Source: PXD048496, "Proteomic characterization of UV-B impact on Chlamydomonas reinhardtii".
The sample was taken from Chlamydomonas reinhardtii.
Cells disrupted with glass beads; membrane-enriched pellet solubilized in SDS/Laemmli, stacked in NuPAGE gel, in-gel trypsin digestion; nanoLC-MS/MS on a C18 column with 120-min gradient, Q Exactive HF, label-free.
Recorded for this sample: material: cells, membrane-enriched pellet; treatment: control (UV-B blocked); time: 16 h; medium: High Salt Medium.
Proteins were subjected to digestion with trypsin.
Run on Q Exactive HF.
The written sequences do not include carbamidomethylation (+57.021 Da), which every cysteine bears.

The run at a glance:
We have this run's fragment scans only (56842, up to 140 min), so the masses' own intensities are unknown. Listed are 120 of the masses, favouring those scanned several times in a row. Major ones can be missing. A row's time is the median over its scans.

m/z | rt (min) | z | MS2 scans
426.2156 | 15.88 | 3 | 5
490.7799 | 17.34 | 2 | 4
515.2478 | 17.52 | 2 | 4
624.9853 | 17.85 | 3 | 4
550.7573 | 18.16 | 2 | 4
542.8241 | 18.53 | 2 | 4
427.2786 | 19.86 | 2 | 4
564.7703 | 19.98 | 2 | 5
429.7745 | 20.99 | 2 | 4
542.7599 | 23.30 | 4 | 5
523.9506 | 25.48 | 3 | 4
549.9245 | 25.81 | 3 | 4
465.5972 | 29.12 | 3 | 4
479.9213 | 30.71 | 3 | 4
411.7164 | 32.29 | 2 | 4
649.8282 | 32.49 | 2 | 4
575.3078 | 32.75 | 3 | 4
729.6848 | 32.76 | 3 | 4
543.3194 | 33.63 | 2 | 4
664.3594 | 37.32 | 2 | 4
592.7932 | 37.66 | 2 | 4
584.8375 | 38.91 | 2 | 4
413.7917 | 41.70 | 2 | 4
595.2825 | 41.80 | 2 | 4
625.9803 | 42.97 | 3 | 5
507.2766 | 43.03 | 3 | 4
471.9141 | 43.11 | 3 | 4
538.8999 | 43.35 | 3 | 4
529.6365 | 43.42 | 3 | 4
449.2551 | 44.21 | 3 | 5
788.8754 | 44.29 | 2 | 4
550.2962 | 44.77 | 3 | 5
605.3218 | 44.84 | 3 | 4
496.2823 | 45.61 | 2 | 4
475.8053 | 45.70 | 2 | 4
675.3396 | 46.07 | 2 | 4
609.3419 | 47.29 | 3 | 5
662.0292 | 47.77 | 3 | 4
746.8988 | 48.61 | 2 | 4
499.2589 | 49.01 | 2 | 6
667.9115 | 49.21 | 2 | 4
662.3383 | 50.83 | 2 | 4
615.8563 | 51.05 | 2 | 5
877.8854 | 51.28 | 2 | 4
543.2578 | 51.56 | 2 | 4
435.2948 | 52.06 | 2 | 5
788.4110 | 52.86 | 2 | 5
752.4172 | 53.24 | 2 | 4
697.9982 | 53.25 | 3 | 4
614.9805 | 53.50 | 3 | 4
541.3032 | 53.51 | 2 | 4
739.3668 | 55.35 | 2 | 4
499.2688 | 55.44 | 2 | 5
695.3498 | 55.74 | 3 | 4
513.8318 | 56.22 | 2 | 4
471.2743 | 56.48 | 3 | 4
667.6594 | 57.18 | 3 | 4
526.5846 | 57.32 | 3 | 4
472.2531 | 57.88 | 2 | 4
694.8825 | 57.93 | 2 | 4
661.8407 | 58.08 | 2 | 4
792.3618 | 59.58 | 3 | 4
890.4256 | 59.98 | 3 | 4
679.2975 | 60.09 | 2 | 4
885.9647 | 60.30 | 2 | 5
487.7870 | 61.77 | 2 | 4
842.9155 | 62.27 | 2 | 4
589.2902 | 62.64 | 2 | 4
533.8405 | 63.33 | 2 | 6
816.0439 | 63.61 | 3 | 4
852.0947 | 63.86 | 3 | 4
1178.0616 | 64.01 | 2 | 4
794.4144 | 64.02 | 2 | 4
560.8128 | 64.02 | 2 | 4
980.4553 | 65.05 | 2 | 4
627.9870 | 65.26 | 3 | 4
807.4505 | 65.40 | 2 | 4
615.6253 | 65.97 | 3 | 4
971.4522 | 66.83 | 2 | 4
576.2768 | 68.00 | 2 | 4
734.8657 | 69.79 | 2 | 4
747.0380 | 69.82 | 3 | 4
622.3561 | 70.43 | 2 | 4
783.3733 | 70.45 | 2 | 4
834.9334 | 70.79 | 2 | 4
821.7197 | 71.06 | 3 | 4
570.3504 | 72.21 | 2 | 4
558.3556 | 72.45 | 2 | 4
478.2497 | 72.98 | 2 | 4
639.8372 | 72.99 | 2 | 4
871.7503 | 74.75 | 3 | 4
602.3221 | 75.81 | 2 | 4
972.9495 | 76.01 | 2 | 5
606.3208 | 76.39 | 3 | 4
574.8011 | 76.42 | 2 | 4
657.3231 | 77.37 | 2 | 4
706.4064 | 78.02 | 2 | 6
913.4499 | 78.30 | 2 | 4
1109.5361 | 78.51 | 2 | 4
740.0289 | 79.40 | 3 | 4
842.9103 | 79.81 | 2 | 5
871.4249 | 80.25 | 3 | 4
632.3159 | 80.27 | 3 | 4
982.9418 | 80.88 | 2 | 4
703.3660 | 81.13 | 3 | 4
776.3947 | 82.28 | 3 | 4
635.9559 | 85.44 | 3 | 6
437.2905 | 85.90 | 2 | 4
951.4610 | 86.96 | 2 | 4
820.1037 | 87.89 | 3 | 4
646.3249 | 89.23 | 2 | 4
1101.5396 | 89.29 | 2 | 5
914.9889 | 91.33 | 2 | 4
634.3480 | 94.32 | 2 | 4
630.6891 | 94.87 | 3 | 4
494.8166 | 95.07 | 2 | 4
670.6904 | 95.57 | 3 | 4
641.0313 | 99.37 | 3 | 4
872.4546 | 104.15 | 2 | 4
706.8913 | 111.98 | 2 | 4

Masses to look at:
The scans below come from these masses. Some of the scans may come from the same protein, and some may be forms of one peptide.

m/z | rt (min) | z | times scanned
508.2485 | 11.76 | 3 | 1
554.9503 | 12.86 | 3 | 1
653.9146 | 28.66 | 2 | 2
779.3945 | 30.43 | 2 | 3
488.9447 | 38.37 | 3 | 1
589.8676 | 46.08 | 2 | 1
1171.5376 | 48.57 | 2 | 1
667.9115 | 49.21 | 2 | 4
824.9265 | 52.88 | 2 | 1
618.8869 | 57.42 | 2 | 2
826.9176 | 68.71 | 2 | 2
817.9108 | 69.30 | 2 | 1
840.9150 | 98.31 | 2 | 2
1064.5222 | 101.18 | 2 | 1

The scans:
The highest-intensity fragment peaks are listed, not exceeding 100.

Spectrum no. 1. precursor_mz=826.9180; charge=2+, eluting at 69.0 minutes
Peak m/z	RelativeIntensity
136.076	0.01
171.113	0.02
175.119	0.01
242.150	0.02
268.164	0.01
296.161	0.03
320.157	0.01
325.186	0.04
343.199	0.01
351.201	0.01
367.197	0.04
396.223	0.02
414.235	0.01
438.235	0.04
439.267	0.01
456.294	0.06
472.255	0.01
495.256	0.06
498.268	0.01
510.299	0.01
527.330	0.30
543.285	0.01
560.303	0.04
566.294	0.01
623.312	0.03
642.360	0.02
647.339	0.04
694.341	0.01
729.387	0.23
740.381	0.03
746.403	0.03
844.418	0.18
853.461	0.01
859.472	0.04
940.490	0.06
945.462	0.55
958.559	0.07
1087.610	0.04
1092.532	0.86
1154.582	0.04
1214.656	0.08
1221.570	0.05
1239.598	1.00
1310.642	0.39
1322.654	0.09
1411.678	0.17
What it could be:
1) GLATAFFTDSDAPLAR - 99%
Peak labels: 175.12 (y1 +R), 456.29 (y4 +PLA), 527.33 (y5 +A), 642.36 (y6 +D), 729.39 (y7 +S), 844.42 (y8 +D), 945.46 (y9 +T), 1092.53 (y10 +F), 1239.60 (y11 +F), 1310.64 (y12 +A), 1411.68 (y13 +T), 171.11 (b2 +GL), 242.15 (b3 +A), 343.20 (b4 +T), 414.24 (b5 +A), 439.27 (y4-NH3), 510.30 (y5-NH3), 325.19 (b4-H2O), 396.22 (b5-H2O), 543.29 (b6-H2O)

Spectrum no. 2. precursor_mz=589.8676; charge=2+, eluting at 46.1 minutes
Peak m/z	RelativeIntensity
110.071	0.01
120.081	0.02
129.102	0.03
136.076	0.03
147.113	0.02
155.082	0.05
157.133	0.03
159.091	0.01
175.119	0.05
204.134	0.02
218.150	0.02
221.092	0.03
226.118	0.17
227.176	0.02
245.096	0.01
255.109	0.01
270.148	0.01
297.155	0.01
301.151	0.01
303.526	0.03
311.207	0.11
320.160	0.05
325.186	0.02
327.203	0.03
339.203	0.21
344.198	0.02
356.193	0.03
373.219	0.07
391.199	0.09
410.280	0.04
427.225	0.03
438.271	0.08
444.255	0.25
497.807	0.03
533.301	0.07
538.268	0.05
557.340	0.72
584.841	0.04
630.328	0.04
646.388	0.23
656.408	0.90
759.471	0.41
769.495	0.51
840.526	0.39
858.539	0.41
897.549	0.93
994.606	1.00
What it could be:
1) ALPGALVLAPTR - 99%
Peak labels: 175.12 (y1 +R), 373.22 (y3 +PT), 444.26 (y4 +A), 557.34 (y5 +L), 656.41 (y6 +V), 769.50 (y7 +L), 840.53 (y8 +A), 897.55 (y9 +G), 994.61 (y10 +P), 497.81 (y10++), 339.20 (b4), 356.19 (y3-NH3), 427.23 (y4-NH3), 157.13 (a2), 311.21 (a4), 155.08 (internal-PG), 226.12 (internal-PGA), 438.27 (internal-PGALV)

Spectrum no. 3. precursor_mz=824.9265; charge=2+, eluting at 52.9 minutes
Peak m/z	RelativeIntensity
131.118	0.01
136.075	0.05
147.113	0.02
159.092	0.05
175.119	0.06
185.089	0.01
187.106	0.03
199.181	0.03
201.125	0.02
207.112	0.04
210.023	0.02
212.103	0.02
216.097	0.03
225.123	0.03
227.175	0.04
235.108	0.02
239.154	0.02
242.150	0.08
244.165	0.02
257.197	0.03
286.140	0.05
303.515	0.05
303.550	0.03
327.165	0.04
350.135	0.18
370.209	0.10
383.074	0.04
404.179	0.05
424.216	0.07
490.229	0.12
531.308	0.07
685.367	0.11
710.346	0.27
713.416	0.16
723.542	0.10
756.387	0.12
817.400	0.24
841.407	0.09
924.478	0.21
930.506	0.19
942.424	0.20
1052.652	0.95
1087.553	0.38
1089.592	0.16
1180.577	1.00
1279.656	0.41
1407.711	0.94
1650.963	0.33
What it could be:
1) LQQVSYLVLDEADR - 90%
Peak labels: 175.12 (y1 +R), 490.23 (y4 +EAD), 817.40 (y7 +VLD), 1180.58 (y10 +SYL), 1279.66 (y11 +V), 1407.71 (y12 +Q), 242.15 (b2 +LQ), 370.21 (b3 +Q), 225.12 (b2-NH3), 187.11 (internal-VS), 136.08 (Y immonium)

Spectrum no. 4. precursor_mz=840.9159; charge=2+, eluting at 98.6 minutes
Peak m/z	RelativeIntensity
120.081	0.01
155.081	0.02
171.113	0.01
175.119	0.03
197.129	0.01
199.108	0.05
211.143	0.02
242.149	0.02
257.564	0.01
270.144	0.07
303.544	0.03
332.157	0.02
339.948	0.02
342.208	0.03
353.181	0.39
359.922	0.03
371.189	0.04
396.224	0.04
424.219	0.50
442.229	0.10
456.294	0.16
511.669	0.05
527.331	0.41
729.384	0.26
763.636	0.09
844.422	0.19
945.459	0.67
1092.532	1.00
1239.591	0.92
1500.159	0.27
Against scan 1, the neutral mass is about 28.00 Da heavier. Shared peaks include scan 1's y1, y4, y5, y7, y8, y9, y10 and y11. Moved by the same mass: that scan's b2 to 199.11, b3 to 270.14, b4 to 371.19, b5 to 442.23.
What it could be:
1) [Formyl]-GLATAFFTDSDAPLAR - 85%
Peak labels: 175.12 (y1 +R), 456.29 (y4 +PLA), 527.33 (y5 +A), 729.38 (y7 +SD), 844.42 (y8 +D), 945.46 (y9 +T), 1092.53 (y10 +F), 1239.59 (y11 +F), 199.11 (b2 +[Formyl]-GL), 270.14 (b3 +A), 371.19 (b4 +T), 442.23 (b5 +A), 342.21 (y3-NH3), 353.18 (b4-H2O), 424.22 (b5-H2O), 171.11 (a2), 242.15 (a3), 211.14 (internal-PL), 120.08 (F immonium)

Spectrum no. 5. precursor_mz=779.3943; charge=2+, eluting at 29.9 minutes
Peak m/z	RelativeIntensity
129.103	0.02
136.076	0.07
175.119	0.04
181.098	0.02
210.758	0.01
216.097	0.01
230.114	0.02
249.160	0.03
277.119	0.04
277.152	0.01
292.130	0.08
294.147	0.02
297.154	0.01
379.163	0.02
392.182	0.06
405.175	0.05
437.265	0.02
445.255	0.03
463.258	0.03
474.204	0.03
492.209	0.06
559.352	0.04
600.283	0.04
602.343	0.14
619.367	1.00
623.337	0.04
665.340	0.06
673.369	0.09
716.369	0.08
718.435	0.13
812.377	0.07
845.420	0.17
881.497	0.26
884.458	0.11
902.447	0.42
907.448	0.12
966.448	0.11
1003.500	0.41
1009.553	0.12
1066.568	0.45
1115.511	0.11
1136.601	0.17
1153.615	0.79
What it could be:
1) [Acetyl]-AYQSGQYVPPHLR - 99%
Peak labels: 175.12 (y1 +R), 619.37 (y5), 718.44 (y6 +V), 881.50 (y7 +Y), 1009.55 (y8 +Q), 1066.57 (y9 +G), 1153.62 (y10 +S), 277.12 (b2 +[Acetyl]-AY), 405.18 (b3 +Q), 492.21 (b4 +S), 602.34 (y5-NH3), 1136.60 (y10-NH3), 474.20 (b4-H2O), 1115.51 (b10-H2O), 216.10 (internal-QS), 292.13 (internal-YQ), 379.16 (internal-YQS), 445.26 (internal-PPHL), 136.08 (Y immonium)

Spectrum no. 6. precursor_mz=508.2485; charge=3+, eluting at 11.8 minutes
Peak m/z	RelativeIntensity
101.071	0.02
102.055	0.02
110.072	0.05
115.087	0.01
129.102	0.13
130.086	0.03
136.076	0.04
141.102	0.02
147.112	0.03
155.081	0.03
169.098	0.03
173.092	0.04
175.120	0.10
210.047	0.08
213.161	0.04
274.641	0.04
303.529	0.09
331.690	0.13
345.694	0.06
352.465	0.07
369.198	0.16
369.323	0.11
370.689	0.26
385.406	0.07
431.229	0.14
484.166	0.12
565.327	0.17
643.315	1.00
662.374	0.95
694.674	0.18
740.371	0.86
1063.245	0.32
What it could be:
1) IVEQEDM[Oxidation]PPVGHR - 90%
Peak labels: 175.12 (y1 +R), 369.20 (y3 +GH), 565.33 (y5 +PV), 662.37 (y6 +P), 331.69 (y6++), 213.16 (b2 +IV), 101.07 (Q immonium), 102.06 (E immonium), 110.07 (H immonium)

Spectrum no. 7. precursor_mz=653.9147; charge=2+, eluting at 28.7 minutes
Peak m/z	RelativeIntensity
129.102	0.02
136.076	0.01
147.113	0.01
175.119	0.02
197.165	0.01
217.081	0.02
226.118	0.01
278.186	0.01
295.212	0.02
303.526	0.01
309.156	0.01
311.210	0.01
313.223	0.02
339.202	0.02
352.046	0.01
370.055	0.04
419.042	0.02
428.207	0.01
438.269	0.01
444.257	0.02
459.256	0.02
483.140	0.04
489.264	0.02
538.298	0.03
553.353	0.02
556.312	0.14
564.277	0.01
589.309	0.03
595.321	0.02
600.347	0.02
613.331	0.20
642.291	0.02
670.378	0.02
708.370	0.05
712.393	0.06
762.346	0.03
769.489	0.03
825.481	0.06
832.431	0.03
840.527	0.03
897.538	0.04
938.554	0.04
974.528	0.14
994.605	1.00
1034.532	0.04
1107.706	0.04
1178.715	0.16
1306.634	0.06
Against scan 2, the neutral mass is about 128.09 Da heavier. Shared peaks include that scan's y1, y4, y7, y8, y9 and y10.
What it could be:
1) KALPGALVLAPTR - 99%
Peak labels: 175.12 (y1 +R), 444.26 (y4 +APT), 769.49 (y7 +LVL), 840.53 (y8 +A), 897.54 (y9 +G), 994.61 (y10 +P), 1107.71 (y11 +L), 1178.72 (y12 +A), 313.22 (b3 +KAL), 295.21 (b3-H2O), 226.12 (internal-PGA), 339.20 (internal-ALPG), 438.27 (internal-PGALV)

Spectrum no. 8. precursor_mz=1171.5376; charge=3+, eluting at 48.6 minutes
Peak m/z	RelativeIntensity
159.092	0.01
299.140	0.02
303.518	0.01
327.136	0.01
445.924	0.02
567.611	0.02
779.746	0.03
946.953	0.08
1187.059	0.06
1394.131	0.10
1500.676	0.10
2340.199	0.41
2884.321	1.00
What it could be:
1) YYWNPTTNVTTYDRPGGAAAAPAPASGGDYYSR via the M+2 peak - 50%
2) YYWN[Deamidated]PTTNVTTYDRPGGAAAAPAPASGGDYYSR via the M+1 peak - 5%
The 1 Da shift has two readings: isotope or deamidation.
Peak labels, taking the likeliest candidate: 1394.13 (y28++), 2884.32 (y29 +P), 327.14 (b2 +YY), 299.14 (a2), 159.09 (W immonium)

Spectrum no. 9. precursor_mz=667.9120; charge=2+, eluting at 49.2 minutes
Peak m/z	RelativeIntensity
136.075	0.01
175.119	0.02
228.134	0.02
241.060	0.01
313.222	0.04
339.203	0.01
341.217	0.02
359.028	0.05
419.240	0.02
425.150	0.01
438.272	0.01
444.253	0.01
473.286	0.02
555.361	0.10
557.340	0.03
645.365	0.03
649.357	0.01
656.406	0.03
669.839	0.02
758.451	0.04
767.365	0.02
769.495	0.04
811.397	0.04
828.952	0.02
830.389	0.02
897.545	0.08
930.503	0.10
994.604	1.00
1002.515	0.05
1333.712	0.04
Compared with scan 7, this peptide measures about 27.99 Da heavier. Shared peaks include scan 7's y1, y4, y7, y9 and y10. Shifted by that mass: that scan's b3 to 341.22.
What it could be:
1) [Formyl]-KALPGALVLAPTR - 60%
2) K[Formyl]ALPGALVLAPTR - 25%
Positional isomers that this scan does not fully resolve.
Peak labels, taking the likeliest candidate: 175.12 (y1 +R), 444.25 (y4 +APT), 557.34 (y5 +L), 656.41 (y6 +V), 769.50 (y7 +L), 897.55 (y9 +GA), 994.60 (y10 +P), 228.13 (b2 +[Formyl]-KA), 341.22 (b3 +L), 438.27 (b4 +P), 473.29 (b10-NH3++), 313.22 (a3), 339.20 (internal-ALPG)

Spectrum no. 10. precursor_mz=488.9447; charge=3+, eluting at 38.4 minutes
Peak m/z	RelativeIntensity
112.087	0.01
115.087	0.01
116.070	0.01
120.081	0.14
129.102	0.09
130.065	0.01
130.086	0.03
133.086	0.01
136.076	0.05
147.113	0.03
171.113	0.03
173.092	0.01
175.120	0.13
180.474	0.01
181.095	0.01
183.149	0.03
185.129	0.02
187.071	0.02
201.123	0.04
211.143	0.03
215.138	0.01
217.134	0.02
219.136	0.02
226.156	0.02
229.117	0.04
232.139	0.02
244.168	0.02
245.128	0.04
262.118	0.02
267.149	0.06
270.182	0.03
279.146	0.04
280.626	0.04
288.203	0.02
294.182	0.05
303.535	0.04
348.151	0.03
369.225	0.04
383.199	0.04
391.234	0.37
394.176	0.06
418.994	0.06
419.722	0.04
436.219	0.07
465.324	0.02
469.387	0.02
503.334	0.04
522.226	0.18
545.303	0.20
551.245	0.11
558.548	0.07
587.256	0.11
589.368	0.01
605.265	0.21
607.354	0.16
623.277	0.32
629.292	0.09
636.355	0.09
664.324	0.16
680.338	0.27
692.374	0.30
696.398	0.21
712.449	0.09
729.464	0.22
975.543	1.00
What it could be:
1) [Formyl]-IHDQTLPLKPFK - 90%
Peak labels: 147.11 (y1 +K), 294.18 (y2 +F), 391.23 (y3 +P), 729.46 (y6 +PLK), 279.15 (b2 +[Formyl]-IH), 394.18 (b3 +D), 522.23 (b4 +Q), 623.28 (b5 +T), 129.10 (y1-H2O), 130.09 (y1-NH3), 605.27 (b5-H2O), 120.08 (F immonium)

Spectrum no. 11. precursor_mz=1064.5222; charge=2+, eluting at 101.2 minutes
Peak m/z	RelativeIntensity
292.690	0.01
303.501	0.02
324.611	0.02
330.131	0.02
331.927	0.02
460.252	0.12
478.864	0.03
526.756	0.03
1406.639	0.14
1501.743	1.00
What it could be:
1) VDDPSLPSPWQALFDPTSR - 60%
Peak labels: 460.25 (y4), 1501.74 (y13), 330.13 (b3 +VDD)

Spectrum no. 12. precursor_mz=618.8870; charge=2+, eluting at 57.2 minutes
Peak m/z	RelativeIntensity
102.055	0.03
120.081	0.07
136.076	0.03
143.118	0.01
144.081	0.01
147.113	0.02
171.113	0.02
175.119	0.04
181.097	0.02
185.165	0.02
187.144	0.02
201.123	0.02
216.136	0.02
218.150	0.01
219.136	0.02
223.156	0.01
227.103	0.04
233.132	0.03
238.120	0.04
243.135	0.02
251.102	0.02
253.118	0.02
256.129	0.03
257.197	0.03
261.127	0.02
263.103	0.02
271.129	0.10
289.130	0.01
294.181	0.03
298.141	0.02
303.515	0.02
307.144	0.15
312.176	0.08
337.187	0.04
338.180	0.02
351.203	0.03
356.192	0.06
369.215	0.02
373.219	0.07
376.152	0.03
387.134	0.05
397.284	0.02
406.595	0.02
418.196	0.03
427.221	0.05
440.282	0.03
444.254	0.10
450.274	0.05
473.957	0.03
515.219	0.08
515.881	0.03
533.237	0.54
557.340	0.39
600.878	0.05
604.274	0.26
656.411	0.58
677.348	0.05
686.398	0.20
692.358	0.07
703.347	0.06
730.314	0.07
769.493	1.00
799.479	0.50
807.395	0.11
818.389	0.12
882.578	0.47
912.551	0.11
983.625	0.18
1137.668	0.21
What it could be:
1) VGPTLLVLAPTR - 99%
Peak labels: 175.12 (y1 +R), 373.22 (y3 +PT), 444.25 (y4 +A), 557.34 (y5 +L), 656.41 (y6 +V), 769.49 (y7 +L), 882.58 (y8 +L), 983.63 (y9 +T), 356.19 (y3-NH3), 337.19 (b4-H2O), 450.27 (b5-H2O), 238.12 (internal-GPT-H2O), 256.13 (internal-GPT), 369.22 (internal-GPTL)

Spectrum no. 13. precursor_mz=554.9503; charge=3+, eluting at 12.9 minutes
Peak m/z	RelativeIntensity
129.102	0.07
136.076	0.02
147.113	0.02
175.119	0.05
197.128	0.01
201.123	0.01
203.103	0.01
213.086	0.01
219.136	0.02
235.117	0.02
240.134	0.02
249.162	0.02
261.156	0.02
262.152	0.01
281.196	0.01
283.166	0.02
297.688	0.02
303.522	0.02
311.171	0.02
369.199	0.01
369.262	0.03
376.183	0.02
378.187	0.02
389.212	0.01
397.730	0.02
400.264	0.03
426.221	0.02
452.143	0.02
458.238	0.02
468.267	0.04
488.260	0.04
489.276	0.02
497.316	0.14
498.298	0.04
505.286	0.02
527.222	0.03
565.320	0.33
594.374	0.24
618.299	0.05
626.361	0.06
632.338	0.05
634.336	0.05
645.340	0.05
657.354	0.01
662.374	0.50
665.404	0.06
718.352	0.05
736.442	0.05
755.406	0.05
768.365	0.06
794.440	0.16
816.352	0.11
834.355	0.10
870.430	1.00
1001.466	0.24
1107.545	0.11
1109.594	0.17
Relative to scan 6, the neutral mass is about 140.11 Da heavier. Shared peaks include scan 6's y1, y3, y5 and y6.
What it could be:
1) RIVEQEDMPPVGHR - 99%
Peak labels: 175.12 (y1 +R), 369.20 (y3 +GH), 468.27 (y4 +V), 565.32 (y5 +P), 283.17 (y5++), 662.37 (y6 +P), 369.26 (b3 +RIV), 498.30 (b4 +E), 626.36 (b5 +Q), 755.41 (b6 +E), 870.43 (b7 +D), 1001.47 (b8 +M), 645.34 (y6-NH3), 197.13 (internal-PV), 488.26 (internal-PPVGH)

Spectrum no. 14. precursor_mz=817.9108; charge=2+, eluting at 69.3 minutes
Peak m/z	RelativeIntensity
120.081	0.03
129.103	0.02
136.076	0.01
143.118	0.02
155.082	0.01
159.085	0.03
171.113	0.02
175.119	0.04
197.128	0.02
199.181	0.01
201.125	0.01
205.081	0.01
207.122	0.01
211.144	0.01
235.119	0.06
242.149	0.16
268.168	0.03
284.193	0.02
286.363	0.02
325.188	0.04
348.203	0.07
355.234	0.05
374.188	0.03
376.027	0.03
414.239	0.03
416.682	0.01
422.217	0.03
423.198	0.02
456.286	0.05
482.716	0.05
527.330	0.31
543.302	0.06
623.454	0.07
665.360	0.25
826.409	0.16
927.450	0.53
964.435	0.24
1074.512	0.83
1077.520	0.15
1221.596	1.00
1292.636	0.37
What it could be:
1) GLATAFFTD[Dehydrated]SDAPLAR - 40%
2) GLATAFFTDSD[Dehydrated]APLAR - 40%
3) GLATAFFTDS[Dehydrated]DAPLAR - 10%
Positional isomers that this scan does not fully resolve.
Peak labels, taking the likeliest candidate: 175.12 (y1 +R), 456.29 (y4 +PLA), 527.33 (y5 +A), 826.41 (y8 +D[Dehydrated]SD), 927.45 (y9 +T), 1074.51 (y10 +F), 1221.60 (y11 +F), 1292.64 (y12 +A), 171.11 (b2 +GL), 242.15 (b3 +A), 414.24 (b5 +TA), 325.19 (b4-H2O), 543.30 (b6-H2O), 143.12 (a2), 211.14 (internal-PL), 120.08 (F immonium)

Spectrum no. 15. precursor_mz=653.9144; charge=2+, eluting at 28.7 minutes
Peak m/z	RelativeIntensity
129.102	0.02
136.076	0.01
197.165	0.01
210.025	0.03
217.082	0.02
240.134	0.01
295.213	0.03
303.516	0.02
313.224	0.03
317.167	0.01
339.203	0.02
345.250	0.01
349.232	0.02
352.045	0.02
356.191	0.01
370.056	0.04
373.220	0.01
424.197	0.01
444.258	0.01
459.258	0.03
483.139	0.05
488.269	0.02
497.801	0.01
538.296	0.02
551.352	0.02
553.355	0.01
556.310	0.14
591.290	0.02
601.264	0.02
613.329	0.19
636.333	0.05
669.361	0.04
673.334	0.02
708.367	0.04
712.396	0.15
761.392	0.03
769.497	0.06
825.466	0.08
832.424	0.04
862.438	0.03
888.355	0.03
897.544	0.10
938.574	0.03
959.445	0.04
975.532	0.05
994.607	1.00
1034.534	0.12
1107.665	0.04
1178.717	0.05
Same precursor as scan 7 and at about the same time. Recurring here: scan 7's b3, y4, y7, y9, y10 and y12.
What it could be:
1) KALPGALVLAPTR - 99%
Peak labels: 373.22 (y3 +PTR), 444.26 (y4 +A), 769.50 (y7 +LVL), 897.54 (y9 +GA), 994.61 (y10 +P), 497.80 (y10++), 1178.72 (y12 +AL), 313.22 (b3 +KAL), 356.19 (y3-NH3), 295.21 (b3-H2O), 339.20 (internal-ALPG), 551.35 (internal-PGALVL)

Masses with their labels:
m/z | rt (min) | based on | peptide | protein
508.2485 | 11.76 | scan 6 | IVEQEDM[Oxidation]PPVGHR | RNA helicase (A0A2K3D9L7)
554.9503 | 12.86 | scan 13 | RIVEQEDMPPVGHR | RNA helicase (A0A2K3D9L7)
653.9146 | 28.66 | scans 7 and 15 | KALPGALVLAPTR | RNA helicase (A0A2K3D9L7)
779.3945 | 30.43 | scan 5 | [Acetyl]-AYQSGQYVPPHLR | RNA helicase (A0A2K3D9L7)
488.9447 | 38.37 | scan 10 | [Formyl]-IHDQTLPLKPFK | rpoB2
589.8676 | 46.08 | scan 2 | ALPGALVLAPTR | RNA helicase (A0A2K3D9L7)
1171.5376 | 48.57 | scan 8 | YYWNPTTNVTTYDRPGGAAAAPAPASGGDYYSR via the M+2 peak (uncertain) | RNA helicase (A0A2K3E652), if the peptide is right
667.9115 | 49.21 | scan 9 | [Formyl]-KALPGALVLAPTR (site uncertain) | RNA helicase (A0A2K3D9L7)
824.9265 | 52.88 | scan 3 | LQQVSYLVLDEADR | RNA helicase (A0A2K3E652)
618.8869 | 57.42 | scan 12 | VGPTLLVLAPTR | RNA helicase (A0A2K3E652)
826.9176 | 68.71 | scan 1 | GLATAFFTDSDAPLAR | RNA helicase (A0A2K3D9L7)
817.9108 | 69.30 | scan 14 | GLATAFFTD[Dehydrated]SDAPLAR (site uncertain) | RNA helicase (A0A2K3D9L7)
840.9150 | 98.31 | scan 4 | [Formyl]-GLATAFFTDSDAPLAR | RNA helicase (A0A2K3D9L7)
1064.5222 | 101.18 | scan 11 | VDDPSLPSPWQALFDPTSR (uncertain) | RNA helicase (A0A2K3E652), if the peptide is right

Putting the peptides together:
- Scans 1, 2, 4, 5, 6, 7, 9, 13, 14 and 15: 6 peptides of RNA helicase (CHLRE_10g427700v5, A0A2K3D9L7). These scans cover residues 2-14, 238-250, 337-350 and 512-527 of its 646 residues.
- Scans 3 and 12: 2 peptides of RNA helicase (CHLRE_01g021600v5, A0A2K3E652). These scans cover residues 196-207 and 269-282 of its 623 residues. Scans 8 and 11 may belong here too.